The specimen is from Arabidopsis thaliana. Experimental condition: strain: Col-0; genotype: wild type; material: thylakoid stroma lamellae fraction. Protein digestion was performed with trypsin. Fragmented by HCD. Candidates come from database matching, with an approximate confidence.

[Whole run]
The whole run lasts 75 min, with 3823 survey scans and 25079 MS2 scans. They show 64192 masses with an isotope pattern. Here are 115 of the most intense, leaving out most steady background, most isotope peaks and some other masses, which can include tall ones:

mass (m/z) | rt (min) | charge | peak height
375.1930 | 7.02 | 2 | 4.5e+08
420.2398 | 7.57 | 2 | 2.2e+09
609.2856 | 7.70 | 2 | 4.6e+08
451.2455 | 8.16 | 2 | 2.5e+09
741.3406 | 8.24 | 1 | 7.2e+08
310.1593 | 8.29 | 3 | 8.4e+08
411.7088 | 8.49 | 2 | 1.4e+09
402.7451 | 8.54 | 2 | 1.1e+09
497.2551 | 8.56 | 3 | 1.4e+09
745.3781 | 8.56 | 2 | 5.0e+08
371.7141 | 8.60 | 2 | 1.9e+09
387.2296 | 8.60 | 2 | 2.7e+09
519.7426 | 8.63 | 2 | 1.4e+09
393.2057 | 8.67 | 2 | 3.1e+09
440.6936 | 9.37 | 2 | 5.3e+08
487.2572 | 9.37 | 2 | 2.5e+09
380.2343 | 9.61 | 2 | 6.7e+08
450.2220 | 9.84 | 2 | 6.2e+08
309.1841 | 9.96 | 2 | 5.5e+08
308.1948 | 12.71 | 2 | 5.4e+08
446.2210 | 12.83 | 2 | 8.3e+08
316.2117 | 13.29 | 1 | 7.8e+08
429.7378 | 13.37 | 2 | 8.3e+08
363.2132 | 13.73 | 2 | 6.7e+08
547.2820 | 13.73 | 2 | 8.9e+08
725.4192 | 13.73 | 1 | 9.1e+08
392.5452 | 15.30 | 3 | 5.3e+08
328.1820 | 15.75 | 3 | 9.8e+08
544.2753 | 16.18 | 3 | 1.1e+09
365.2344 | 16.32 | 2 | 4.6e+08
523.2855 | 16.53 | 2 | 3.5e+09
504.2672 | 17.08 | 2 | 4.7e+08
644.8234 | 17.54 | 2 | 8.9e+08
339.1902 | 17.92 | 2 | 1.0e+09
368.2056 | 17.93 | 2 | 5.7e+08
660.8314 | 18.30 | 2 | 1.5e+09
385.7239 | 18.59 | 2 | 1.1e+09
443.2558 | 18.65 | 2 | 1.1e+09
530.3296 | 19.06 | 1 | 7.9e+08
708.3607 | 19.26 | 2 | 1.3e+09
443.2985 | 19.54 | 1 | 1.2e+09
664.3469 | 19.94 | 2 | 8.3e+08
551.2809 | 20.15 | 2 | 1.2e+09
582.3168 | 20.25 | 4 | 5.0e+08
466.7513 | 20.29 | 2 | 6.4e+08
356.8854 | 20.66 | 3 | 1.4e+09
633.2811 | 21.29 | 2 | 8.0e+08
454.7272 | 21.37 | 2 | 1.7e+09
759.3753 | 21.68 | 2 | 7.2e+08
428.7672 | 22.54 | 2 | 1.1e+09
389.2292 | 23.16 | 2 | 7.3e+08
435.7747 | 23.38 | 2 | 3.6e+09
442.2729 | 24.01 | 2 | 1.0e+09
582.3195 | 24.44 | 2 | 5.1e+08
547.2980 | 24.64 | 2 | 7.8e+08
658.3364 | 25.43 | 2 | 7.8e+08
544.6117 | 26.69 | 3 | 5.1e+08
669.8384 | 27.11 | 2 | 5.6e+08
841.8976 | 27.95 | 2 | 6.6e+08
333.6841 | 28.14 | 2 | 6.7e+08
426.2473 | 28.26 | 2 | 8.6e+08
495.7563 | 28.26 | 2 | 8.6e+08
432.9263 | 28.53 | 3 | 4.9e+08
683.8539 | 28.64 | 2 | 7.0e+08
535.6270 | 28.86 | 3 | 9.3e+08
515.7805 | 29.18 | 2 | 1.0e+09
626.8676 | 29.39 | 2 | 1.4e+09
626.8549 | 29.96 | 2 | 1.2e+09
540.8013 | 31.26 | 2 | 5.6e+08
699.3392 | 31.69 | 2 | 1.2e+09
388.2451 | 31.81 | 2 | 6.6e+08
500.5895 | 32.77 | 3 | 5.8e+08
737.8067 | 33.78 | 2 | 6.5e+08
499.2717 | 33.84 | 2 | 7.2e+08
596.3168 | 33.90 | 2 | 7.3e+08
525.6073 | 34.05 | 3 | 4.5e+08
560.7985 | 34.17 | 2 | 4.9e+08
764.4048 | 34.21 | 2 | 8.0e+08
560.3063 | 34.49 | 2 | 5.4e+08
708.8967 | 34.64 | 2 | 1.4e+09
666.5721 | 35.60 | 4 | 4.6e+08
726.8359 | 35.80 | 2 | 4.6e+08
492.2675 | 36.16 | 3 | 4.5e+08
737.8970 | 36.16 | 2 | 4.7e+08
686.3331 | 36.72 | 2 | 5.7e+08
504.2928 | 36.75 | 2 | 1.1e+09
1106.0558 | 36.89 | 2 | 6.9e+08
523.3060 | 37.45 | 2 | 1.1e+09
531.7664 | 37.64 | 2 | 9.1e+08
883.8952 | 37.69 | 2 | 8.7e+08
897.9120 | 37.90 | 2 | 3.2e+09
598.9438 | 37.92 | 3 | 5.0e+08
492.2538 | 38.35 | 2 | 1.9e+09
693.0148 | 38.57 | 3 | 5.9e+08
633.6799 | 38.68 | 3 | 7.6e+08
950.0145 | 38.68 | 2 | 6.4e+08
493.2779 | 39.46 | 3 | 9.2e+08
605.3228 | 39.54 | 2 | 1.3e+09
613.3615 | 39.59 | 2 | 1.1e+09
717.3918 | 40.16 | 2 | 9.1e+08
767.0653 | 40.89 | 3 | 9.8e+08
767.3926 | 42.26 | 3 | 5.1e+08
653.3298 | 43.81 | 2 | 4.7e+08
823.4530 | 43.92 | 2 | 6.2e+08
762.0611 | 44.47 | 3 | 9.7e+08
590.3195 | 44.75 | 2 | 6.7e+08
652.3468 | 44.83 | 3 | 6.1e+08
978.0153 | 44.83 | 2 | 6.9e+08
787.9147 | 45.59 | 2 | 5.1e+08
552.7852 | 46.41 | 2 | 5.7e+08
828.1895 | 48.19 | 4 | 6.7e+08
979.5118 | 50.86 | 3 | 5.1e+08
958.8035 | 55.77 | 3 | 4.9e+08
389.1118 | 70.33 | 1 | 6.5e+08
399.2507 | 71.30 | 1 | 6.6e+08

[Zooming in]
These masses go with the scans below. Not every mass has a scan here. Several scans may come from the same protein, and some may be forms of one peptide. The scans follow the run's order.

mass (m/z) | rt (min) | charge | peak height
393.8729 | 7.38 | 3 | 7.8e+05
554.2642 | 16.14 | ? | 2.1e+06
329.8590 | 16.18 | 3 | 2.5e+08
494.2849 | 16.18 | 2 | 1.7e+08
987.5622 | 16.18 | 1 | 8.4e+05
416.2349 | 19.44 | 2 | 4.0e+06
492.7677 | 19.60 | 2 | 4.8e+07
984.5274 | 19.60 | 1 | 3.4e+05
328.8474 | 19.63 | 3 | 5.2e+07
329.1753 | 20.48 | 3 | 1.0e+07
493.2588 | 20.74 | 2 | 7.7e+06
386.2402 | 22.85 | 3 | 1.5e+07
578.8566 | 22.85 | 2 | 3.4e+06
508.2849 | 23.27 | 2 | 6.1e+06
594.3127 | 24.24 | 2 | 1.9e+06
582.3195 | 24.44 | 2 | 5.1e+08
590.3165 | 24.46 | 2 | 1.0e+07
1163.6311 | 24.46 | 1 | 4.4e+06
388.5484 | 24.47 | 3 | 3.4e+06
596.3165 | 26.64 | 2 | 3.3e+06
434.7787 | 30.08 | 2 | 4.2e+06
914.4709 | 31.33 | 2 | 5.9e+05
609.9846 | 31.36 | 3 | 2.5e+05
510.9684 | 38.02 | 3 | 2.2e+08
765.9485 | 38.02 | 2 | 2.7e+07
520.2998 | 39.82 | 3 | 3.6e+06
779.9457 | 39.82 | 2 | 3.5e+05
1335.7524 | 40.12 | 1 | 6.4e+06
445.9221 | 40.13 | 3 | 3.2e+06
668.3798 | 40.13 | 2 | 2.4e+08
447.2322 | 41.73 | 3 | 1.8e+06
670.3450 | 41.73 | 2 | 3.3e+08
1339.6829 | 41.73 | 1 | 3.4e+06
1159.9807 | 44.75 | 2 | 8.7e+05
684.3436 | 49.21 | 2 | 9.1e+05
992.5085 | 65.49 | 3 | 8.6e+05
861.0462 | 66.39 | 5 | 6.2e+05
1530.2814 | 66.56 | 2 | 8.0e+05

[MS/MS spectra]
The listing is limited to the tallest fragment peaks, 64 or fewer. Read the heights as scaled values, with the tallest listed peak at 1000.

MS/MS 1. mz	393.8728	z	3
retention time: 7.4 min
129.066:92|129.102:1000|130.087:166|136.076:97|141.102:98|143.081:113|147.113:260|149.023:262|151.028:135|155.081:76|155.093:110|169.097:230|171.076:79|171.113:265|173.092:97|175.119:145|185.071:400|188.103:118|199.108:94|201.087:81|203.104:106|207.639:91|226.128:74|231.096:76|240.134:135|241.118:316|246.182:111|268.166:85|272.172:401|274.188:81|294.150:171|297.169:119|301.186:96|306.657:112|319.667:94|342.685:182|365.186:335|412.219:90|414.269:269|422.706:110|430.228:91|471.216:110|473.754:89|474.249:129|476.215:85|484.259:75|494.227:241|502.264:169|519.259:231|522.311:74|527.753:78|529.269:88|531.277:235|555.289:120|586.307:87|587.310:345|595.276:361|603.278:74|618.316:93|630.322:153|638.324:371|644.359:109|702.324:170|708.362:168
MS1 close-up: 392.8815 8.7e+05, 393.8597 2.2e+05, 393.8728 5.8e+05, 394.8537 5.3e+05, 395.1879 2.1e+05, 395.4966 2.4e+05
Peptide call: NTQKITEAM[Oxidation]K
Confidence in the match: 0.99
From: ATP synthase gamma chain 1, chloroplastic (ATPC1, Q01908)
Assigned peaks:
* 129.10 = y1-H2O+
* 595.28 = y5+
* 365.19 = y3+
* 147.11 = y1+
* 494.23 = y4+
* 531.28 = y5-CH4SO+
* 294.15 = y2+
* 708.36 = y6+
* 130.09 = y1-NH3+
* 474.25 = y8-NH3++
* 188.10 = a2+
* 644.36 = y6-CH4SO+
* 301.19 = y3-CH4SO+
* 430.23 = y4-CH4SO+
* 473.75 = y8-H2O++
* 476.22 = y4-H2O+

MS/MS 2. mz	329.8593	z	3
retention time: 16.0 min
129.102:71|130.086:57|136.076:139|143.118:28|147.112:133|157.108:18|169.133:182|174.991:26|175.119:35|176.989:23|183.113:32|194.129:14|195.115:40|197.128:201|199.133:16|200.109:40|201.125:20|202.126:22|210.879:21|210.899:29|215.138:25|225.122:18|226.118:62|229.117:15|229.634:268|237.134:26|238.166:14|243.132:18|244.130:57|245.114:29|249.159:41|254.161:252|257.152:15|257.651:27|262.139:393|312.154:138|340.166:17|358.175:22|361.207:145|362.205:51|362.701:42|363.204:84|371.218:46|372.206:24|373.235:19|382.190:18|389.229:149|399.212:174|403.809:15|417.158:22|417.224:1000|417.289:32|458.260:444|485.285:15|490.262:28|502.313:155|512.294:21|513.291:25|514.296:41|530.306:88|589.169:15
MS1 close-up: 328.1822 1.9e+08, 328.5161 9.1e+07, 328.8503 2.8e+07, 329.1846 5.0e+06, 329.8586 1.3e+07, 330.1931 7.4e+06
Peptide call: RPYIPVDK
Confidence in the match: 0.99
From: ATP synthase gamma chain 1, chloroplastic (ATPC1, Q01908)
Assigned peaks:
* 417.22 = b3+
* 458.26 = y4+
* 262.14 = y2+
* 229.63 = y4++
* 254.16 = b2+
* 197.13 = int(PV)
* 169.13 = int(PV-CO)
* 399.21 = b3-H2O+
* 502.31 = a4+
* 389.23 = a3+
* 361.21 = y3+
* 136.08 = imm Y
* 312.15 = int(PVD)
* 147.11 = y1+
* 530.31 = b4+
* 129.10 = y1-H2O+
* 244.13 = y2-H2O+
* 130.09 = y1-NH3+
* 200.11 = b3-H2O++
* 245.11 = y2-NH3+
* 237.13 = b2-NH3+
* 512.29 = b4-H2O+

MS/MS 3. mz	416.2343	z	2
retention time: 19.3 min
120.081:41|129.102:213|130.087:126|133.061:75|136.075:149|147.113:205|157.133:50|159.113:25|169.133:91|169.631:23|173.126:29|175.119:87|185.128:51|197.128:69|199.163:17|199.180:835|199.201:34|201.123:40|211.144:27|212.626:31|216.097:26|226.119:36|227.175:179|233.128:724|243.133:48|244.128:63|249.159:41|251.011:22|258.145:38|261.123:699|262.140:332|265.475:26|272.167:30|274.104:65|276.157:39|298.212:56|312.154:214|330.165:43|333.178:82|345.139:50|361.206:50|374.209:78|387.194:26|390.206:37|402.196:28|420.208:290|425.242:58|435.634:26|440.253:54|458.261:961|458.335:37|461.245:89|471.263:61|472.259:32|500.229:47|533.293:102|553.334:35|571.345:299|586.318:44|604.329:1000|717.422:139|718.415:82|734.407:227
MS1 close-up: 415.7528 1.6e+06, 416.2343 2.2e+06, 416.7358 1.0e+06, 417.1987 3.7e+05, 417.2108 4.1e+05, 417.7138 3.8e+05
Relative to scan 2, the neutral mass is about 156.10 Da lighter. The peaks in common include that scan's y1+, y2+, y3+ and y4+. Moved by the same mass: that scan's b3+ to 261.12 (b2+ here), b4+ to 374.21 (b3+ here).
Peptide call: PYIPVDK
Confidence in the match: 0.99
From: ATP synthase gamma chain 1, chloroplastic (ATPC1, Q01908)
Assigned peaks:
* 458.26 = y4+
* 233.13 = a2+
* 261.12 = b2+
* 262.14 = y2+
* 571.35 = y5+
* 734.41 = y6+
* 312.15 = int(PVD)
* 129.10 = y1-H2O+
* 147.11 = y1+
* 136.08 = imm Y
* 130.09 = y1-NH3+
* 169.13 = int(PV-CO)
* 374.21 = b3+
* 197.13 = int(PV)
* 244.13 = y2-H2O+
* 471.26 = b4+
* 425.24 = int(IPVD)
* 440.25 = y4-H2O+
* 361.21 = y3+
* 553.33 = y5-H2O+
* 211.14 = int(IP)

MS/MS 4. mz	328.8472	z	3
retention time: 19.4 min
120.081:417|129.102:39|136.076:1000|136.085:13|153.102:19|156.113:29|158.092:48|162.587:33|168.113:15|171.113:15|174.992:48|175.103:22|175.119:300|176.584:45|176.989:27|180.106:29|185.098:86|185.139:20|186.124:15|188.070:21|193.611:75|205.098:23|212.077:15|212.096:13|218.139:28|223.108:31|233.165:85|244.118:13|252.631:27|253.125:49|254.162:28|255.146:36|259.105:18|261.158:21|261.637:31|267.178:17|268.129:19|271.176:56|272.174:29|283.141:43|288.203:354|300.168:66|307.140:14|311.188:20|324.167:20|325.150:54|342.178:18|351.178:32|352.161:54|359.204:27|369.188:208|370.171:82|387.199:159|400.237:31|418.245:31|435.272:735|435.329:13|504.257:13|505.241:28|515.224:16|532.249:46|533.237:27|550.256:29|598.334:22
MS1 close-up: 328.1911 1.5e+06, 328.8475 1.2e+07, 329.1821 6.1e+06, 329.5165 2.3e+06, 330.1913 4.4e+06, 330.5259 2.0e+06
Peptide call: KGNSYFLR
Confidence in the match: 0.99
From: ATP synthase gamma chain 1, chloroplastic (ATPC1, Q01908)
Assigned peaks:
* 136.08 = imm Y
* 435.27 = y3+
* 120.08 = imm F
* 288.20 = y2+
* 175.12 = y1+
* 369.19 = b4-H2O+
* 387.20 = b4+
* 185.10 = b4-H2O++
* 233.17 = int(FL-CO)
* 370.17 = b4-NH3+
* 300.17 = b3+
* 271.18 = y2-NH3+
* 158.09 = y1-NH3+
* 532.25 = b5-H2O+
* 283.14 = b3-NH3+
* 418.25 = y3-NH3+
* 550.26 = b5+
* 272.17 = a3+
* 218.14 = y3++
* 359.20 = a4+
* 533.24 = b5-NH3+
* 598.33 = y4+
* 261.16 = int(FL)
* 259.11 = int(GNS)
* 186.12 = b2+
* 168.11 = b2-H2O+

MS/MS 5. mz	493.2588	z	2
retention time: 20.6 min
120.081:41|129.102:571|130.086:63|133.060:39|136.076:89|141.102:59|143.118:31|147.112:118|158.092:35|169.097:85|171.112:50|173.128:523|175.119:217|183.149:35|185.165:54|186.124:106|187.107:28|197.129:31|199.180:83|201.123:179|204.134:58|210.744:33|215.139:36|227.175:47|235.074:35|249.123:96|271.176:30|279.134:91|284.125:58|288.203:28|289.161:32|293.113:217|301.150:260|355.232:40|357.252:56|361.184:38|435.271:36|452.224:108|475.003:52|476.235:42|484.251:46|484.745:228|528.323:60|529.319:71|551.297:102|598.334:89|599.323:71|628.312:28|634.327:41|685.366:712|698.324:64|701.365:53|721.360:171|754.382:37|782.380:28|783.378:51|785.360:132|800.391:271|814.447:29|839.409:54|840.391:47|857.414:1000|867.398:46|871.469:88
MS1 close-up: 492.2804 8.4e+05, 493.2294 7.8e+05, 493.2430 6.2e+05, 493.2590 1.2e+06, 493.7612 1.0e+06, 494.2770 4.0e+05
Relative to scan 4, the neutral mass is about 0.98 Da heavier. The peaks in common include scan 4's b2+, y1+, y2+, y3+ and y4+. Moved by the same mass: scan 4's b3+ to 301.15.
Peptide call: KGN[Deamidated]SYFLR
Confidence in the match: 0.99
From: ATP synthase gamma chain 1, chloroplastic (ATPC1, Q01908)
Assigned peaks:
* 857.41 = y7+
* 685.37 = y5+
* 800.39 = y6+
* 301.15 = b3+
* 484.75 = precursor-NH3++
* 175.12 = y1+
* 186.12 = b2+
* 598.33 = y4+
* 136.08 = imm Y
* 169.10 = b2-NH3+
* 284.13 = b3-NH3+
* 839.41 = y7-H2O+
* 840.39 = y7-NH3+
* 484.25 = precursor-H2O++
* 120.08 = imm F
* 435.27 = y3+
* 158.09 = y1-NH3+
* 271.18 = y2-NH3+
* 288.20 = y2+
* 782.38 = y6-H2O+

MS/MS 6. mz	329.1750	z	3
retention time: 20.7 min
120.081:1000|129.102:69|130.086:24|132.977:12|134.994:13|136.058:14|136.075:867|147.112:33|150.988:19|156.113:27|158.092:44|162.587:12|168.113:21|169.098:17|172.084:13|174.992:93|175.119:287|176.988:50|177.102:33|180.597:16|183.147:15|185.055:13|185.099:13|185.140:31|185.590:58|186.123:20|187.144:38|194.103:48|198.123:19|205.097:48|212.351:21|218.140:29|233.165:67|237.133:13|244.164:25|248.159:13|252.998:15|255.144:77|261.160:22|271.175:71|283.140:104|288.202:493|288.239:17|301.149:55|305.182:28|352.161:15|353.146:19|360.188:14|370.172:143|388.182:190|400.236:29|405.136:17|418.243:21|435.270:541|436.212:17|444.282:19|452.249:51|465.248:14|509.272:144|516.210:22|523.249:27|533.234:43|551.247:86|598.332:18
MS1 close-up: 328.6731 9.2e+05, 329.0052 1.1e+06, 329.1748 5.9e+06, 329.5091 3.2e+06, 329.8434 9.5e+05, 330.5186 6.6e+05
The same neutral mass as scan 5, in a different charge state and at about the same time. Recurring here: scan 5's b2+, b3+, y1+, y2+, y3+ and y4+.
Peptide call: KGN[Deamidated]SYFLR
Confidence in the match: 0.99
From: ATP synthase gamma chain 1, chloroplastic (ATPC1, Q01908)
Assigned peaks:
* 120.08 = imm F
* 136.08 = imm Y
* 435.27 = y3+
* 288.20 = y2+
* 175.12 = y1+
* 388.18 = b4+
* 370.17 = b4-H2O+
* 283.14 = b3-H2O+
* 551.25 = b5+
* 271.18 = y2-NH3+
* 233.17 = int(FL-CO)
* 185.59 = b4-H2O++
* 301.15 = b3+
* 158.09 = y1-NH3+
* 533.23 = b5-H2O+
* 218.14 = y3++
* 523.25 = a5+
* 261.16 = int(FL)
* 418.24 = y3-NH3+
* 168.11 = b2-H2O+
* 186.12 = b2+
* 598.33 = y4+
* 169.10 = b2-NH3+
* 360.19 = a4+

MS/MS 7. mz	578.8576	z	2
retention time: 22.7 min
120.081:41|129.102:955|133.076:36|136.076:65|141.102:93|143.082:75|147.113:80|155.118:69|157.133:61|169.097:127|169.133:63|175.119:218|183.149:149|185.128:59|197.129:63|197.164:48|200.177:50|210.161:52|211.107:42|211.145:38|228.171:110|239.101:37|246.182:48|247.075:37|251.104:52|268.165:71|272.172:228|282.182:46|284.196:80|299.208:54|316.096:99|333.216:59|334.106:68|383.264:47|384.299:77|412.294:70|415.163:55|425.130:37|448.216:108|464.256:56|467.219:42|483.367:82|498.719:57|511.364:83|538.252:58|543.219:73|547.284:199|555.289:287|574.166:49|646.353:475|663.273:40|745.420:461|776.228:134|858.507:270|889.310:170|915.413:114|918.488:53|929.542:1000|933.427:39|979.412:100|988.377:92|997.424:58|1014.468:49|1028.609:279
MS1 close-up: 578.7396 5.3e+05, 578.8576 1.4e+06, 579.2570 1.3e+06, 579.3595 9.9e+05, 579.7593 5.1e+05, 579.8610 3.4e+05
Peptide call: KVALVVVTGDR
Confidence in the match: 0.99
From: ATP synthase gamma chain 1, chloroplastic (ATPC1, Q01908)
Assigned peaks:
* 929.54 = y9+
* 646.35 = y6+
* 745.42 = y7+
* 1028.61 = y10+
* 858.51 = y8+
* 175.12 = y1+
* 547.28 = y5+
* 228.17 = b2+
* 448.22 = y4+
* 511.36 = b5+
* 483.37 = a5+
* 284.20 = int(VAL)
* 384.30 = a4+
* 412.29 = b4+
* 157.13 = int(AL-CO)
* 185.13 = int(AL)
* 299.21 = b3+
* 210.16 = b2-H2O+
* 200.18 = a2+
* 383.26 = int(VALV)
* 282.18 = b3-NH3+
* 211.15 = b2-NH3+

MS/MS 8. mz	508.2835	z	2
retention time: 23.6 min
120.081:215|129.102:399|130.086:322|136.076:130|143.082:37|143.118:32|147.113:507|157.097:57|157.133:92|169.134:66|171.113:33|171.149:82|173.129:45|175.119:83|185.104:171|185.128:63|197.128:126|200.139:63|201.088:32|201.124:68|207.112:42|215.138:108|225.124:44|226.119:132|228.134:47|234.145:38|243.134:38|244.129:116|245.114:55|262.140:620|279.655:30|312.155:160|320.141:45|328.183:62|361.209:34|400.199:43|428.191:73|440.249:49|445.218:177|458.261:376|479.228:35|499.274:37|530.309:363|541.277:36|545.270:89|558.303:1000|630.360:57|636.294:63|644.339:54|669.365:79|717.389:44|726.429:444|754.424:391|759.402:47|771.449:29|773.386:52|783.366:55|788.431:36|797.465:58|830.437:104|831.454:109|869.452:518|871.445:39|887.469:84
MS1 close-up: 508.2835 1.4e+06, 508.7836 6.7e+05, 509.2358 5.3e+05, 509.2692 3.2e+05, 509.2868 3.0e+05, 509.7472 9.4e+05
Against scan 2, this peptide measures about 28.00 Da heavier. The peaks in common include scan 2's y1+, y2+, y3+ and y4+. Moved by the same mass: scan 2's b3+ to 445.22, b4+ to 558.30.
Peptide call: [Formyl]-RPYIPVDK
Confidence in the match: 0.90
From: ATP synthase gamma chain 1, chloroplastic (ATPC1, Q01908)
Assigned peaks:
* 558.30 = b4+
* 262.14 = y2+
* 869.45 = b7+
* 147.11 = y1+
* 726.43 = a6+
* 129.10 = y1-H2O+
* 754.42 = b6+
* 458.26 = y4+
* 530.31 = a4+
* 130.09 = y1-NH3+
* 445.22 = b3+
* 185.10 = b1+
* 312.16 = int(PVD)
* 136.08 = imm Y
* 197.13 = int(PV)
* 244.13 = y2-H2O+
* 831.45 = y7+
* 428.19 = b3-NH3+
* 169.13 = int(PV-CO)
* 328.18 = b5++
* 245.11 = y2-NH3+
* 440.25 = y4-H2O+
* 717.39 = y6-NH3+
* 499.27 = precursor-H2O++
* 541.28 = b4-NH3+
* 361.21 = y3+
* 279.66 = b4++

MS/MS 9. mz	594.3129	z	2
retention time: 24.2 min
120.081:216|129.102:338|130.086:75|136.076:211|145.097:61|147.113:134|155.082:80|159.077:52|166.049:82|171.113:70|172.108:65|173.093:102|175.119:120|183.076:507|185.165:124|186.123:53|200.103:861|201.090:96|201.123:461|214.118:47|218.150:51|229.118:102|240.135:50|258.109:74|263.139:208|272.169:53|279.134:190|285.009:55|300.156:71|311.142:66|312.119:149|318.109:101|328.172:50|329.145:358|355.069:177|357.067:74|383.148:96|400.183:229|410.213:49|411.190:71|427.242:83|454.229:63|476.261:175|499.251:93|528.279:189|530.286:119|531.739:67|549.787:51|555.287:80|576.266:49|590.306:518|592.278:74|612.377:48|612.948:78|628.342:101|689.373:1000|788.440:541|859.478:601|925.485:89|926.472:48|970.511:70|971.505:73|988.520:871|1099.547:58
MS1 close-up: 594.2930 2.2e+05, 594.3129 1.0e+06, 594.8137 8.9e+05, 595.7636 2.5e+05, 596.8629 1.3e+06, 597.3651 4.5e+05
Peptide call: AQEAVVNGRPF
Confidence in the match: 0.99
From: ATP synthase gamma chain 1, chloroplastic (ATPC1, Q01908)
Assigned peaks:
* 689.37 = y6+
* 988.52 = y9+
* 200.10 = b2+
* 859.48 = y8+
* 788.44 = y7+
* 590.31 = y5+
* 183.08 = b2-NH3+
* 329.15 = b3+
* 400.18 = b4+
* 120.08 = imm F
* 263.14 = y2+
* 476.26 = y4+
* 312.12 = b3-NH3+
* 499.25 = b5+
* 925.49 = b9+
* 427.24 = int(VNGR)
* 258.11 = int(QE)
* 300.16 = int(EAV)
* 171.11 = int(AV)
* 970.51 = y9-H2O+
* 172.11 = a2+
* 1099.55 = y10-NH3+
* 186.12 = int(VN-CO)
* 549.79 = y10-H2O++
* 328.17 = int(NGR)
* 214.12 = int(VN)

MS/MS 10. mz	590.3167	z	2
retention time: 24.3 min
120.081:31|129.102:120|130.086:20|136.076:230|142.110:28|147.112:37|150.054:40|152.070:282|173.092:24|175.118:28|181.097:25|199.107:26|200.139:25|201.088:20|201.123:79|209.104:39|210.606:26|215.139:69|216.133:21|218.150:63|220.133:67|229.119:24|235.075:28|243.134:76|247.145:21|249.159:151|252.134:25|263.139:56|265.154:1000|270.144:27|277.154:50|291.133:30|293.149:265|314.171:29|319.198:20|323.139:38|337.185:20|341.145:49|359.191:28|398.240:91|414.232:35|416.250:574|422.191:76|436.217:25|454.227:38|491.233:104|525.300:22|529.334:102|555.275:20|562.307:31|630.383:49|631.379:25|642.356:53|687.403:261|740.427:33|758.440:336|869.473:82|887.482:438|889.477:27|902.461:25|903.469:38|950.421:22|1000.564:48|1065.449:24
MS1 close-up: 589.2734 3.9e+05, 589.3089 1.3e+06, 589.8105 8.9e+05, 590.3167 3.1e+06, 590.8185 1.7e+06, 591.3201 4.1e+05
Peptide call: unassigned

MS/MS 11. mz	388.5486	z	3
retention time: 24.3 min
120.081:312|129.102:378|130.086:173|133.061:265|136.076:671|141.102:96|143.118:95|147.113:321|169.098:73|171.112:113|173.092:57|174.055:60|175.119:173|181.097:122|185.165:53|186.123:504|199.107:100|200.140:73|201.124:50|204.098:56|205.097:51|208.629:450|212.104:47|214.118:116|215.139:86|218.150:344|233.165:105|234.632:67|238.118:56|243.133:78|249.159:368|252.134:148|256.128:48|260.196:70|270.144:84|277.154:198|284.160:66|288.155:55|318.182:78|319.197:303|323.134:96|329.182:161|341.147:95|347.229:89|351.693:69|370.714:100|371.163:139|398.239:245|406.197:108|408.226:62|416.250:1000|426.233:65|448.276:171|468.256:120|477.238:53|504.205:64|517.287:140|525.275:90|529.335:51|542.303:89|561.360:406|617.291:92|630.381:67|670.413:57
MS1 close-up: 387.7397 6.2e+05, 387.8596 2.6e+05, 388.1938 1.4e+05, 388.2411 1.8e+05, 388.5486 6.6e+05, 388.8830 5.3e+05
Peptide call: YLEAGTLPTAK
Confidence in the match: 0.99
From: ATP synthase gamma chain 1, chloroplastic (ATPC1, Q01908)
Assigned peaks:
* 416.25 = y4+
* 136.08 = imm Y
* 208.63 = y4++
* 129.10 = y1-H2O+
* 249.16 = a2+
* 218.15 = y2+
* 147.11 = y1+
* 319.20 = y3+
* 398.24 = y4-H2O+
* 277.15 = b2+
* 130.09 = y1-NH3+
* 252.13 = int(PTA-H2O)
* 181.10 = int(PT-H2O)
* 171.11 = int(PT-CO)
* 406.20 = b3+
* 199.11 = int(PT)
* 617.29 = b6-H2O+
* 215.14 = int(TL)
* 270.14 = int(PTA)
* 243.13 = int(LE)
* 200.14 = y2-H2O+
* 630.38 = y6+
* 173.09 = int(TA)
* 477.24 = b4+
* 529.34 = y5+
* 201.12 = y2-NH3+

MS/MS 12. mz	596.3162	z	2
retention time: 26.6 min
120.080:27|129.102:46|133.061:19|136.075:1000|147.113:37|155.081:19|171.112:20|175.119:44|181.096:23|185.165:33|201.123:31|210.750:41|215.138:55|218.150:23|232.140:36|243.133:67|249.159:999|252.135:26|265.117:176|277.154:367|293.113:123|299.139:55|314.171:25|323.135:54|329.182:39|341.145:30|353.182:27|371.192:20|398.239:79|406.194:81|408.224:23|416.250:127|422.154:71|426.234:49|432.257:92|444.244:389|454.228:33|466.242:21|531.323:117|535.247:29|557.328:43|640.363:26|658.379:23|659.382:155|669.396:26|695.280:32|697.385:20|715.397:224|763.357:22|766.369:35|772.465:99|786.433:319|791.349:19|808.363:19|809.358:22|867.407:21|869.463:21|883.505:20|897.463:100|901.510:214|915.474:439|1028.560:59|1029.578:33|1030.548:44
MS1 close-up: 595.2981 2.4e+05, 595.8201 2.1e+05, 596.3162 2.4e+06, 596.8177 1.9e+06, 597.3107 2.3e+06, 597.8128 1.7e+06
Relative to scan 11, this peptide measures about 27.99 Da heavier. Recurring here: scan 11's b2+, b3+, y1+ and y2+. Shifted by that mass: scan 11's y4+ to 444.24, y5+ to 557.33, y6+ to 658.38.
Peptide call: YLEAGTLPT[Formyl]AK
Confidence in the match: 0.90
From: ATP synthase gamma chain 1, chloroplastic (ATPC1, Q01908)
Assigned peaks:
* 136.08 = imm Y
* 249.16 = a2+
* 915.47 = y9+
* 444.24 = y4+
* 277.15 = b2+
* 786.43 = y8+
* 715.40 = y7+
* 897.46 = y9-H2O+
* 406.19 = b3+
* 243.13 = int(LE)
* 1028.56 = y10+
* 215.14 = int(TL)
* 426.23 = y4-H2O+
* 129.10 = y1-H2O+
* 557.33 = y5+
* 329.18 = y3-H2O+
* 147.11 = y1+
* 201.12 = y2-NH3+
* 640.36 = y6-H2O+
* 314.17 = int(LEA)
* 658.38 = y6+
* 218.15 = y2+
* 371.19 = int(LEAG)
* 697.39 = y7-H2O+

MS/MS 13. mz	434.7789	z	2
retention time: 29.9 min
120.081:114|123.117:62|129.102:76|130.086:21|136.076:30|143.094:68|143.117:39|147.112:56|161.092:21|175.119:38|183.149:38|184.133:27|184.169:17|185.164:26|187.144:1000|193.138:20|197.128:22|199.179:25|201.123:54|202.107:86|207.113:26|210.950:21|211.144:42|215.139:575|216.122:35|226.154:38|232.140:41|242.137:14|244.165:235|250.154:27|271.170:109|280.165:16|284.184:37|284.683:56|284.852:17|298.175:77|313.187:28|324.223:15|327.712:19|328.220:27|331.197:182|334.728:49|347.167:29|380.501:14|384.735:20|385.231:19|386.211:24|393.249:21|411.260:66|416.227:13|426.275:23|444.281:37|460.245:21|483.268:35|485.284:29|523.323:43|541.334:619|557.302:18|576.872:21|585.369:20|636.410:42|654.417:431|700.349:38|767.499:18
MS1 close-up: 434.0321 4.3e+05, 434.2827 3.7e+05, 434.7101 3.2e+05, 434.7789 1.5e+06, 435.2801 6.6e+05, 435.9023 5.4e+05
Peptide call: TLLPLSPK
Confidence in the match: 0.99
From: ATP synthase gamma chain 1, chloroplastic (ATPC1, Q01908)
Assigned peaks:
* 187.14 = a2+
* 541.33 = y5+
* 215.14 = b2+
* 654.42 = y6+
* 244.17 = y2+
* 331.20 = y3+
* 271.17 = y5++
* 298.18 = int(PLS)
* 129.10 = y1-H2O+
* 411.26 = int(LPLS)
* 147.11 = y1+
* 201.12 = int(LS)
* 523.32 = y5-H2O+
* 211.14 = int(LP)
* 636.41 = y6-H2O+
* 183.15 = int(LP-CO)
* 226.15 = y2-H2O+
* 444.28 = y4+
* 313.19 = y3-H2O+
* 328.22 = b3+
* 426.28 = y4-H2O+
* 197.13 = b2-H2O+
* 130.09 = y1-NH3+
* 327.71 = y6++
* 767.50 = y7+
* 280.17 = int(PLS-H2O)

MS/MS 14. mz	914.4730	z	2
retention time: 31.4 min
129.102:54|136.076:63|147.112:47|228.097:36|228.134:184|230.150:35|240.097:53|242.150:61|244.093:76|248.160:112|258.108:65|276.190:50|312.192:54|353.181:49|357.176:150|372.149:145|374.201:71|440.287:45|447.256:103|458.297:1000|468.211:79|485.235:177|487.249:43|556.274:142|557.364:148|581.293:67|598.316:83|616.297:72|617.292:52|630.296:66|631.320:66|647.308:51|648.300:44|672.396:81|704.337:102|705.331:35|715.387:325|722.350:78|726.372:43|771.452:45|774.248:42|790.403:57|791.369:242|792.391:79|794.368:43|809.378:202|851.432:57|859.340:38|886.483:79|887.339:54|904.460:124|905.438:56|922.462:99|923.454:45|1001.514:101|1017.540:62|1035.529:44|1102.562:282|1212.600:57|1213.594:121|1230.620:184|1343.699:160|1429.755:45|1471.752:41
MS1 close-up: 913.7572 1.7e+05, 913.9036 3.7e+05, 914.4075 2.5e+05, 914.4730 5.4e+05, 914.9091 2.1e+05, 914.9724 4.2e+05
Peptide call: INEQLQTDDVDVPLTK
Confidence in the match: 0.99
From: ATP synthase gamma chain 1, chloroplastic (ATPC1, Q01908)
Assigned peaks:
* 458.30 = y4+
* 1102.56 = y10+
* 228.13 = b2+
* 1230.62 = y11+
* 485.24 = b4+
* 1343.70 = y12+
* 357.18 = b3+
* 557.36 = y5+
* 372.15 = int(NEQ)
* 1213.59 = y11-NH3+
* 248.16 = y2+
* 1001.51 = y9+
* 598.32 = b5+
* 672.40 = y6+
* 792.39 = y14-NH3++
* 886.48 = y8+
* 468.21 = b4-NH3+
* 244.09 = int(NE)
* 581.29 = b5-NH3+
* 258.11 = int(EQ)
* 242.15 = int(QL)
* 1212.60 = y11-H2O+
* 312.19 = int(PLT)
* 129.10 = y1-H2O+
* 240.10 = int(EQ-H2O)
* 147.11 = y1+
* 771.45 = y7+
* 440.29 = y4-H2O+
* 726.37 = b6+
* 1471.75 = y13+
* 230.15 = y2-H2O+

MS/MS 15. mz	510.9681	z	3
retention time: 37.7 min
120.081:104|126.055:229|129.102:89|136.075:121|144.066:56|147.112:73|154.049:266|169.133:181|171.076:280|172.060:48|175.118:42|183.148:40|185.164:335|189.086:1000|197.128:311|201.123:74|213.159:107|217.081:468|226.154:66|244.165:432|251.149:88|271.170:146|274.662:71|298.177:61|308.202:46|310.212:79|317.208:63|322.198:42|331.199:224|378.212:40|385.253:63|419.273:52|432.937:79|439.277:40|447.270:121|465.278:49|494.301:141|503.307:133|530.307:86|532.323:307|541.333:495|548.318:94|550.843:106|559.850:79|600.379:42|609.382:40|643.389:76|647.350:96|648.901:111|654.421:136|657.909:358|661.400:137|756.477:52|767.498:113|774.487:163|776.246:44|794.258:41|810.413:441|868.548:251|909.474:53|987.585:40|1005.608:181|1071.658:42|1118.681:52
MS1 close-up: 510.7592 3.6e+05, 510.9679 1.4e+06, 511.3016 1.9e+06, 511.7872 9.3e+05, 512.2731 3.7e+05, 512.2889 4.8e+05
Compared with scan 13, the neutral mass is about 662.34 Da heavier. The peaks in common include that scan's y1+, y2+, y3+, y5+, y5++, y6+ and y7+.
Peptide call: SEPVIHTLLPLSPK
Confidence in the match: 0.99
From: ATP synthase gamma chain 1, chloroplastic (ATPC1, Q01908)
Assigned peaks:
* 189.09 = a2+
* 541.33 = y5+
* 217.08 = b2+
* 244.17 = y2+
* 657.91 = y12++
* 197.13 = int(PV)
* 868.55 = y8+
* 331.20 = y3+
* 169.13 = int(PV-CO)
* 1005.61 = y9+
* 271.17 = y5++
* 494.30 = y9-H2O++
* 661.40 = int(PVIHTL)
* 654.42 = y6+
* 503.31 = y9++
* 447.27 = int(PVIH)
* 767.50 = y7+
* 648.90 = y12-H2O++
* 550.84 = y10-H2O++
* 548.32 = int(PVIHT)
* 129.10 = y1-H2O+
* 251.15 = int(IH)
* 559.85 = y10++
* 310.21 = int(PVI)
* 201.12 = int(LS)
* 147.11 = y1+
* 226.15 = y2-H2O+
* 298.18 = int(PLS)
* 1118.68 = y10+
* 465.28 = int(IHTL)
* 600.38 = y11-H2O++
* 609.38 = y11++
Probably mixed in: LVYDFPIR, 2+, precursor 511.79. Ions: y1+ 175.12, b2+ 213.16, y3+ 385.25, y4+ 532.32, y5+ 647.35, y6+ 810.41, y7+ 909.47

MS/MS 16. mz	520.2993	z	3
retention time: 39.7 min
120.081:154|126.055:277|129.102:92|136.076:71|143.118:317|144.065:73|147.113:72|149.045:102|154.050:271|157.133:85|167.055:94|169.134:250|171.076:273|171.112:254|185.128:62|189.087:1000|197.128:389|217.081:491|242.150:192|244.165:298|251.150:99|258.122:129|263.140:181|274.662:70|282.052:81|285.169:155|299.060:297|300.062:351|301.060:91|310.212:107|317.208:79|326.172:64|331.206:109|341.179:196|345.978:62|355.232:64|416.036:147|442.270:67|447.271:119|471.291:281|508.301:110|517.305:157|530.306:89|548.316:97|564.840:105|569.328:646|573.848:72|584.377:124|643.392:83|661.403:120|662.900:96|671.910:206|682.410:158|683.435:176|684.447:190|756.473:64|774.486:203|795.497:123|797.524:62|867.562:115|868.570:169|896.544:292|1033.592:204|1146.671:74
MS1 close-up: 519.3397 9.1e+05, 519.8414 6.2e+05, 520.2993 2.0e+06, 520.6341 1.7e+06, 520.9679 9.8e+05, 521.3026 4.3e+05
Compared with scan 15, this peptide measures about 27.99 Da heavier. The peaks in common include that scan's b2+, y1+ and y2+. Moved by the same mass, divided by the ion's charge: that scan's y5+ to 569.33, y5++ to 285.17, y6+ to 682.41, y7+ to 795.50, y8+ to 896.54.
Peptide call: SEPVIHTLLPLS[Formyl]PK
Confidence in the match: 0.90
From: ATP synthase gamma chain 1, chloroplastic (ATPC1, Q01908)
Assigned peaks:
* 189.09 = a2+
* 569.33 = y5+
* 217.08 = b2+
* 244.17 = y2+
* 896.54 = y8+
* 671.91 = y12++
* 1033.59 = y9+
* 341.18 = y3-H2O+
* 682.41 = y6+
* 517.31 = y9++
* 285.17 = y5++
* 795.50 = y7+
* 661.40 = int(PVIHTL)
* 447.27 = int(PVIH)
* 508.30 = y9-H2O++
* 310.21 = int(PVI)
* 564.84 = y10-H2O++
* 548.32 = int(PVIHT)
* 662.90 = y12-H2O++
* 129.10 = y1-H2O+
* 147.11 = y1+
* 573.85 = y10++
* 326.17 = int(EPV)

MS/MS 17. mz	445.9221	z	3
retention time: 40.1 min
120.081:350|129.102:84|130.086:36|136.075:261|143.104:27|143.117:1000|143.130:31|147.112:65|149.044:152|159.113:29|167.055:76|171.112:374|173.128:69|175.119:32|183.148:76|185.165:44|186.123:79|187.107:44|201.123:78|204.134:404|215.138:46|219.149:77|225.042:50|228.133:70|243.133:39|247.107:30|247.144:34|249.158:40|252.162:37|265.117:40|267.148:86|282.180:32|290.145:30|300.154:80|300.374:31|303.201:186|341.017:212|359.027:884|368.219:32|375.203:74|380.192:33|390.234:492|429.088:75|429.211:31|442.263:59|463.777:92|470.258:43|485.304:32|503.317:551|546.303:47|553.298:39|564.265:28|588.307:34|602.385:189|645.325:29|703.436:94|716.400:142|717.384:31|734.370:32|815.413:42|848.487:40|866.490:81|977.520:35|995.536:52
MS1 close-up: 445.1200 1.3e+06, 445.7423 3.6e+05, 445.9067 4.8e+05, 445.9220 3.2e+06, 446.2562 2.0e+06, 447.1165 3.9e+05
Peptide call: GLGLEYTVISVGK
Confidence in the match: 0.99
From: ATP synthase gamma chain 1, chloroplastic (ATPC1, Q01908)
Assigned peaks:
* 143.12 = a2+
* 503.32 = y5+
* 390.23 = y4+
* 204.13 = y2+
* 171.11 = b2+
* 136.08 = imm Y
* 602.39 = y6+
* 303.20 = y3+
* 703.44 = y7+
* 129.10 = y1-H2O+
* 866.49 = y8+
* 300.15 = int(GLE)
* 186.12 = y2-H2O+
* 201.12 = int(TV)
* 228.13 = b3+
* 173.13 = int(TV-CO)
* 147.11 = y1+
* 442.26 = a5+
* 995.54 = y9+
* 546.30 = y10-NH3++
* 215.14 = int(LE-CO)
* 187.11 = y2-NH3+
* 470.26 = b5+
* 848.49 = y8-H2O+
* 265.12 = int(YT)
* 243.13 = int(LE)
* 252.16 = y5++
* 130.09 = y1-NH3+
* 977.52 = y9-H2O+
* 734.37 = b7+
* 485.30 = y5-H2O+
* 247.11 = int(YT-H2O)

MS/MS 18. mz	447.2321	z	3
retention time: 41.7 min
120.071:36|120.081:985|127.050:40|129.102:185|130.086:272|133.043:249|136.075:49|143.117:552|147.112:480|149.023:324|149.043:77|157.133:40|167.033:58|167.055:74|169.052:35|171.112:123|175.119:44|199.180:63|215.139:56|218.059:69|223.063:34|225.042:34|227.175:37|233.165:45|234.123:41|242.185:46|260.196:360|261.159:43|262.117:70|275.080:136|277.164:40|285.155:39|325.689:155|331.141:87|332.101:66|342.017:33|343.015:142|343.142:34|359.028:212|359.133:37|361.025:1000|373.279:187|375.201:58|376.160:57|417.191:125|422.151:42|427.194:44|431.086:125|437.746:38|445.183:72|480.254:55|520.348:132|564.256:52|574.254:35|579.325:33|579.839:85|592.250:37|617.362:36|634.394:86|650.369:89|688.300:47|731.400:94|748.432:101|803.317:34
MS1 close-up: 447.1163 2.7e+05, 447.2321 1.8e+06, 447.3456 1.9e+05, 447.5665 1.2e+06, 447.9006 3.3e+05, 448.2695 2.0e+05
Peptide call: GLC[Carbamidomethyl]GGFNNFIIK
Confidence in the match: 0.99
From: ATP synthase gamma chain 1, chloroplastic (ATPC1, Q01908)
Assigned peaks:
* 120.08 = imm F
* 143.12 = a2+
* 147.11 = y1+
* 260.20 = y2+
* 130.09 = y1-NH3+
* 133.04 = imm C(cam)
* 373.28 = y3+
* 129.10 = y1-H2O+
* 275.08 = int(C[Carbamidomethyl]GG)
* 520.35 = y4+
* 417.19 = a5+
* 171.11 = b2+
* 748.43 = y6+
* 731.40 = y6-NH3+
* 331.14 = b3+
* 634.39 = y5+
* 445.18 = b5+
* 262.12 = int(FN)
* 218.06 = int(C[Carbamidomethyl]G)
* 199.18 = int(II-CO)
* 375.20 = int(NFI)
* 376.16 = int(FNN)
* 564.26 = a6+
* 242.19 = y2-H2O+
* 233.17 = int(FI-CO)
* 261.16 = int(FI)
* 422.15 = int(C[Carbamidomethyl]GGF)
* 234.12 = int(FN-CO)
* 227.18 = int(II)
* 592.25 = b6+
* 617.36 = y5-NH3+
* 803.32 = b8-NH3+

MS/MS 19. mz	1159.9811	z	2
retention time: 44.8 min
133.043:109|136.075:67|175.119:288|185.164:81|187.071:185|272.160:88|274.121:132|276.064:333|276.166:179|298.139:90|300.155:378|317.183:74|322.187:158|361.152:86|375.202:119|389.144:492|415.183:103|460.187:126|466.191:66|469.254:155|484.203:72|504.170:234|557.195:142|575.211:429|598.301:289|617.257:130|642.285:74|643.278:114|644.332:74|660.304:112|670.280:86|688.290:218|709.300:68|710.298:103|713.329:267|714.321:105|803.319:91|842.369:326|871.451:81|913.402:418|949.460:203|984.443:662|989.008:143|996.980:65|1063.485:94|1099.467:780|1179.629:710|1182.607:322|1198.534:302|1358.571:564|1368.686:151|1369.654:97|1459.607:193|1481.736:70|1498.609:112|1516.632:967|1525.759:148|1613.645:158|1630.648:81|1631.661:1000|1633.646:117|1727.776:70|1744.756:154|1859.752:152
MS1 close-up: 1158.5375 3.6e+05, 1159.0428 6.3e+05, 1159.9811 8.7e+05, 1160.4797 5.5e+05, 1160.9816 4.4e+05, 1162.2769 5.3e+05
Peptide call: GEIC[Carbamidomethyl]DIN[Deamidated]GTC[Carbamidomethyl]VDAAEDEFFR
Confidence in the match: 0.99
From: ATP synthase gamma chain 1, chloroplastic (ATPC1, Q01908)
Assigned peaks:
* 1631.66 = y14+
* 1516.63 = y13+
* 1099.47 = y9+
* 984.44 = y8+
* 1358.57 = y11+
* 575.21 = b5+
* 913.40 = y7+
* 300.16 = b3+
* 276.06 = int(C[Carbamidomethyl]D)
* 842.37 = y6+
* 1198.53 = y10+
* 598.30 = y4+
* 175.12 = y1+
* 713.33 = y5+
* 688.29 = b6+
* 1459.61 = y12+
* 187.07 = b2+
* 322.19 = y2+
* 1613.65 = y14-H2O+
* 469.25 = y3+
* 1744.76 = y15+
* 1859.75 = y16+
* 557.20 = b5-H2O+
* 274.12 = int(IC[Carbamidomethyl])
* 460.19 = b4+
* 660.30 = a6+
* 1498.61 = y13-H2O+
* 133.04 = imm C(cam)
* 803.32 = b7+
* 272.16 = a3+
* 670.28 = b6-H2O+
* 361.15 = int(TC[Carbamidomethyl]V)

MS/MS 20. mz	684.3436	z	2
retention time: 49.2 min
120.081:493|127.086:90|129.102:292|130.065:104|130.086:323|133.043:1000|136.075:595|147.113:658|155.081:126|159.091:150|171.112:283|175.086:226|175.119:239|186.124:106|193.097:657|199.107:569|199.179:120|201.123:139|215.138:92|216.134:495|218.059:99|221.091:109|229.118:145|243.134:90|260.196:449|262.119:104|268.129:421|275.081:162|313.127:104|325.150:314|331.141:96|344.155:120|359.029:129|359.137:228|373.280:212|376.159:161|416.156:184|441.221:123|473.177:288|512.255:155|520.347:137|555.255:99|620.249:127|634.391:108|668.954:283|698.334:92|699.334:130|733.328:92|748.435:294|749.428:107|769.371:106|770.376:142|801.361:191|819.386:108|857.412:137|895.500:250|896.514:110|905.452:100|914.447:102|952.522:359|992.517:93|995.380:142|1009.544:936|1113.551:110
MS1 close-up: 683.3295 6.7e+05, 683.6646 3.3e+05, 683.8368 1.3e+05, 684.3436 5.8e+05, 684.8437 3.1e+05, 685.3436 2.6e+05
Compared with scan 18, this peptide measures about 28.00 Da heavier. The peaks in common include scan 18's y1+, y2+, y3+, y4+, y5+ and y6+. Moved by the same mass: that scan's b2+ to 199.11, b3+ to 359.14, b5+ to 473.18, b6+ to 620.25.
Peptide call: [Formyl]-GLC[Carbamidomethyl]GGFNNFIIK
Confidence in the match: 0.90
From: ATP synthase gamma chain 1, chloroplastic (ATPC1, Q01908)
Assigned peaks:
* 133.04 = imm C(cam)
* 1009.54 = y9+
* 147.11 = y1+
* 199.11 = b2+
* 120.08 = imm F
* 260.20 = y2+
* 952.52 = y8+
* 130.09 = y1-NH3+
* 748.44 = y6+
* 129.10 = y1-H2O+
* 473.18 = b5+
* 171.11 = a2+
* 895.50 = y7+
* 359.14 = b3+
* 373.28 = y3+
* 416.16 = b4+
* 275.08 = int(C[Carbamidomethyl]GG)
* 376.16 = int(FNN)
* 520.35 = y4+
* 620.25 = b6+
* 634.39 = y5+
* 262.12 = int(FN)
* 218.06 = int(C[Carbamidomethyl]G)
* 331.14 = a3+
* 992.52 = y9-NH3+

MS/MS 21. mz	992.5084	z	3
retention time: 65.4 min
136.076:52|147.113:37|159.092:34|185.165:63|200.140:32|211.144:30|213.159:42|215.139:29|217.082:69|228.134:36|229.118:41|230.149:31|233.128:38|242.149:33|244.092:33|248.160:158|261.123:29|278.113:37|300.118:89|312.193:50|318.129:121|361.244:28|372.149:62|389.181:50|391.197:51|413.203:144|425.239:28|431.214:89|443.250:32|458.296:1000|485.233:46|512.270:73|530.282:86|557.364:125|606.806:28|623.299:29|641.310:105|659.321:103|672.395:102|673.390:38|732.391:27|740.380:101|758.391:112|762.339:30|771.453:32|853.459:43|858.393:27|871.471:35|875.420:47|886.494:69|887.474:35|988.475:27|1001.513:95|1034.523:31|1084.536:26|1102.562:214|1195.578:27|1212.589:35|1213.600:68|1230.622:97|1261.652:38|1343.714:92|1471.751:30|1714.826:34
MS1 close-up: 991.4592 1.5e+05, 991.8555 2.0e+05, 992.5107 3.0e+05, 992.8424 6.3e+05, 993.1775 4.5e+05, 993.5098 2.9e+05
Against scan 14, the neutral mass is about 1147.57 Da heavier. The peaks in common include that scan's y6+, y7+, y8+, y9+, y10+, y11+, y12+ and y13+.
Peptide call: SETLVEVLYNINEQLQTDDVDVPLTK
Confidence in the match: 0.99
From: ATP synthase gamma chain 1, chloroplastic (ATPC1, Q01908)
Assigned peaks:
* 458.30 = y4+
* 1102.56 = y10+
* 248.16 = y2+
* 413.20 = b4-H2O+
* 557.36 = y5+
* 318.13 = b3+
* 758.39 = b7+
* 641.31 = b6-H2O+
* 659.32 = b6+
* 672.40 = y6+
* 740.38 = b7-H2O+
* 1230.62 = y11+
* 1001.51 = y9+
* 1343.71 = y12+
* 300.12 = b3-H2O+
* 431.21 = b4+
* 530.28 = b5+
* 512.27 = b5-H2O+
* 886.49 = y8+
* 217.08 = b2+
* 1213.60 = y11-NH3+
* 185.17 = int(LV-CO)
* 372.15 = int(NEQ)
* 136.08 = imm Y
* 391.20 = int(LYN)
* 312.19 = int(PLT)
* 485.23 = int(INEQ)
* 853.46 = b8-H2O+
* 213.16 = int(LV)
* 229.12 = int(VE)
* 1261.65 = b11+
* 278.11 = int(YN)
* 147.11 = y1+
* 228.13 = int(NI)
* 871.47 = b8+
* 1212.59 = y11-H2O+
* 1714.83 = y15+
* 244.09 = int(NE)
* 242.15 = int(QL)
* 771.45 = y7+
* 200.14 = int(NI-CO)
* 443.25 = int(ETLV)
* 1034.52 = b9+
* 230.15 = y2-H2O+
* 211.14 = int(PL)
* 1471.75 = y13+
* 215.14 = int(TL)
* 361.24 = y3+
* 425.24 = int(DVPL)
* 606.81 = y11-H2O++
* 1084.54 = y10-H2O+

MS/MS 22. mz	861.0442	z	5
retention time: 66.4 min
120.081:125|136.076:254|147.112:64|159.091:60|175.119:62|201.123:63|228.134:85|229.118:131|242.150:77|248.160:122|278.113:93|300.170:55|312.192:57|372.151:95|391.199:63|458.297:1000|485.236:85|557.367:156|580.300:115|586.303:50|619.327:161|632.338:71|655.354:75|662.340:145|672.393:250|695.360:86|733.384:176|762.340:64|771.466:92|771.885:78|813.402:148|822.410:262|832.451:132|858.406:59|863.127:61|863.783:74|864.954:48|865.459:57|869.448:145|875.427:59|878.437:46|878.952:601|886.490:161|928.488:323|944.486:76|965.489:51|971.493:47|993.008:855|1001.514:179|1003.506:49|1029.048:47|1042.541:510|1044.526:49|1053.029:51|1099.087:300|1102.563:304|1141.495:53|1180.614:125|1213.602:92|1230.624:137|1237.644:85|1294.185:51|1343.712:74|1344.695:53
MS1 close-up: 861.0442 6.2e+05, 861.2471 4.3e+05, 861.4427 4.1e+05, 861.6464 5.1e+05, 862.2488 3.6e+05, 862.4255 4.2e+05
Relative to scan 21, this peptide measures about 1325.68 Da heavier. The peaks in common include scan 21's y5+, y6+, y7+, y8+, y9+, y10+, y11+ and y12+.
Peptide call: RAQEAVVN[Deamidated]GRPFSETLVEVLYNINEQLQTDDVDVPLTK
Confidence in the match: 0.98
From: ATP synthase gamma chain 1, chloroplastic (ATPC1, Q01908)
Assigned peaks:
* 458.30 = y4+
* 993.01 = b18++
* 878.95 = b16++
* 1042.54 = b19++
* 928.49 = b17++
* 1102.56 = y10+
* 1099.09 = b20++
* 822.41 = b15++
* 136.08 = imm Y
* 672.39 = y6+
* 1001.51 = y9+
* 619.33 = b17+++
* 886.49 = y8+
* 557.37 = y5+
* 813.40 = b15-H2O++
* 662.34 = b18+++
* 869.45 = b8+
* 1230.62 = y11+
* 229.12 = int(VE)
* 1180.61 = b21++
* 120.08 = imm F
* 248.16 = y2+
* 372.15 = int(NEQ)
* 278.11 = int(YN)
* 1213.60 = y11-NH3+
* 771.47 = y7+
* 695.36 = b19+++
* 485.24 = int(INEQ)
* 228.13 = int(NI)
* 1237.64 = b22++
* 771.89 = b14++
* 242.15 = int(QL)
* 655.35 = b6+
* 1343.71 = y12+
* 147.11 = y1+
* 391.20 = int(LYN)
* 201.12 = int(VE-CO)
* 863.13 = b23+++
* 312.19 = int(PLT)
* 1294.19 = b23++
* 1053.03 = y18++
* 586.30 = b16+++
* 971.49 = y17++

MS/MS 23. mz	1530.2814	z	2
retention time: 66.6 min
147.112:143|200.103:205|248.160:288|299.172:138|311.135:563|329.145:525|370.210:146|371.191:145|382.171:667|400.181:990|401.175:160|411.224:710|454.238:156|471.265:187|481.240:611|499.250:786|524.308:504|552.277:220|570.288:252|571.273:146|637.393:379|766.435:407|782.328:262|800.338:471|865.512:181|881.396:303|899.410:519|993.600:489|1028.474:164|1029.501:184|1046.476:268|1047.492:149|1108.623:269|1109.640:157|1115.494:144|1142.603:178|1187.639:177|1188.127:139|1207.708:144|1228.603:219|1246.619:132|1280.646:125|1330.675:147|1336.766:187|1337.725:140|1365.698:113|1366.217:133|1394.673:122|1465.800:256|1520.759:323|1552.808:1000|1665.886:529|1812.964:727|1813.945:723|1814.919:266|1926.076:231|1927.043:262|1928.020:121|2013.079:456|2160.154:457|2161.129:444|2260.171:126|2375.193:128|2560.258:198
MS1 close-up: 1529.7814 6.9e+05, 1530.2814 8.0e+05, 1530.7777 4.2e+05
Peptide call: EAQAVADDVFSLFISEEVDKVELLYTK isolated at M+1
Confidence in the match: 0.99
From: ATP synthase gamma chain 1, chloroplastic (ATPC1, Q01908)
Assigned peaks:
* 1552.81 = y13+
* 400.18 = b4+
* 499.25 = b5+
* 1812.96 = y15+
* 411.22 = y3+
* 382.17 = b4-H2O+
* 481.24 = b5-H2O+
* 311.14 = b3-H2O+
* 1665.89 = y14+
* 329.15 = b3+
* 899.41 = b9+
* 524.31 = y4+
* 993.60 = y8+
* 800.34 = b8+
* 2160.15 = y18+
* 2013.08 = y17+
* 766.44 = y6+
* 637.39 = y5+
* 1520.76 = precursor-H2O++
* 881.40 = b9-H2O+
* 248.16 = y2+
* 1108.62 = y9+
* 1046.48 = b10+
* 782.33 = b8-H2O+
* 1465.80 = y12+
* 570.29 = b6+
* 1926.08 = y16+
* 552.28 = b6-H2O+
* 1228.60 = b12-H2O+
* 200.10 = int(AQ)
* 865.51 = y7+
* 1187.64 = y20++
* 1028.47 = b10-H2O+
* 370.21 = int(AQAV)
* 1115.49 = b11-H2O+
* 1207.71 = y10+
* 147.11 = y1+
* 299.17 = int(QAV)
* 1280.65 = y22++
* 1365.70 = y24++

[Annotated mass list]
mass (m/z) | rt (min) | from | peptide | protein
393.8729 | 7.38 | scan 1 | NTQKITEAM[Oxidation]K | ATPC1
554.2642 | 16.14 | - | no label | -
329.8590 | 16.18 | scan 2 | RPYIPVDK | ATPC1
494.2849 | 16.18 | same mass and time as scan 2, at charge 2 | RPYIPVDK | ATPC1
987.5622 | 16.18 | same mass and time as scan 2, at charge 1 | RPYIPVDK | ATPC1
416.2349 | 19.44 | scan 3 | PYIPVDK | ATPC1
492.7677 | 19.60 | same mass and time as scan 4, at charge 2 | KGNSYFLR | ATPC1
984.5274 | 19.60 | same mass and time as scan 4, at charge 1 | KGNSYFLR | ATPC1
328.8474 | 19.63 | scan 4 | KGNSYFLR | ATPC1
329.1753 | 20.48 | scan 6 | KGN[Deamidated]SYFLR | ATPC1
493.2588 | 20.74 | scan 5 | KGN[Deamidated]SYFLR | ATPC1
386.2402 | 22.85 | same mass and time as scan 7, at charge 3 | KVALVVVTGDR | ATPC1
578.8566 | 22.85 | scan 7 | KVALVVVTGDR | ATPC1
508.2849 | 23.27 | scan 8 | [Formyl]-RPYIPVDK | ATPC1
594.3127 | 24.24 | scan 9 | AQEAVVNGRPF | ATPC1
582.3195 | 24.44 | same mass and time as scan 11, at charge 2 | YLEAGTLPTAK | ATPC1
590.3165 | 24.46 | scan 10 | no label | -
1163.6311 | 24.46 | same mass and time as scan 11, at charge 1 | YLEAGTLPTAK | ATPC1
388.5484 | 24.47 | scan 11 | YLEAGTLPTAK | ATPC1
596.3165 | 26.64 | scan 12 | YLEAGTLPT[Formyl]AK | ATPC1
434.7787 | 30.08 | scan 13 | TLLPLSPK | ATPC1
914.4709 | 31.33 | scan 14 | INEQLQTDDVDVPLTK | ATPC1
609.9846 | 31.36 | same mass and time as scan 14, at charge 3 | INEQLQTDDVDVPLTK | ATPC1
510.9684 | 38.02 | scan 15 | SEPVIHTLLPLSPK | ATPC1
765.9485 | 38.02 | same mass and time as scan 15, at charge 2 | SEPVIHTLLPLSPK | ATPC1
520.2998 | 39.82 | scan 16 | SEPVIHTLLPLS[Formyl]PK | ATPC1
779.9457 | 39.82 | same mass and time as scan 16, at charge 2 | SEPVIHTLLPLS[Formyl]PK | ATPC1
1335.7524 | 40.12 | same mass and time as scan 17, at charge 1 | GLGLEYTVISVGK | ATPC1
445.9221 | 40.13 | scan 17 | GLGLEYTVISVGK | ATPC1
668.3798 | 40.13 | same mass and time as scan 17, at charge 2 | GLGLEYTVISVGK | ATPC1
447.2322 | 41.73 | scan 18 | GLC[Carbamidomethyl]GGFNNFIIK | ATPC1
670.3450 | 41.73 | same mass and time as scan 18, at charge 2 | GLC[Carbamidomethyl]GGFNNFIIK | ATPC1
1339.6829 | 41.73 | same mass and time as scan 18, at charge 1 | GLC[Carbamidomethyl]GGFNNFIIK | ATPC1
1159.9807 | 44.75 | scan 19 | GEIC[Carbamidomethyl]DIN[Deamidated]GTC[Carbamidomethyl]VDAAEDEFFR | ATPC1
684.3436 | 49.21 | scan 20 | [Formyl]-GLC[Carbamidomethyl]GGFNNFIIK | ATPC1
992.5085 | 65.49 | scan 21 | SETLVEVLYNINEQLQTDDVDVPLTK | ATPC1
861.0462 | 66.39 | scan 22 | RAQEAVVN[Deamidated]GRPFSETLVEVLYNINEQLQTDDVDVPLTK | ATPC1
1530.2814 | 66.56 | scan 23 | EAQAVADDVFSLFISEEVDKVELLYTK isolated at M+1 | ATPC1

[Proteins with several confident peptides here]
- Scans 1, 2, 3, 4, 5, 6, 7, 8, 9, 11, 12, 13, 14, 15, 16, 17, 18, 19, 20, 21, 22 and 23: 16 peptides of ATP synthase gamma chain 1, chloroplastic (ATPC1, Q01908). These scans cover residues 65-74, 83-120, 126-148, 159-225 and 232-265 of its 373 residues.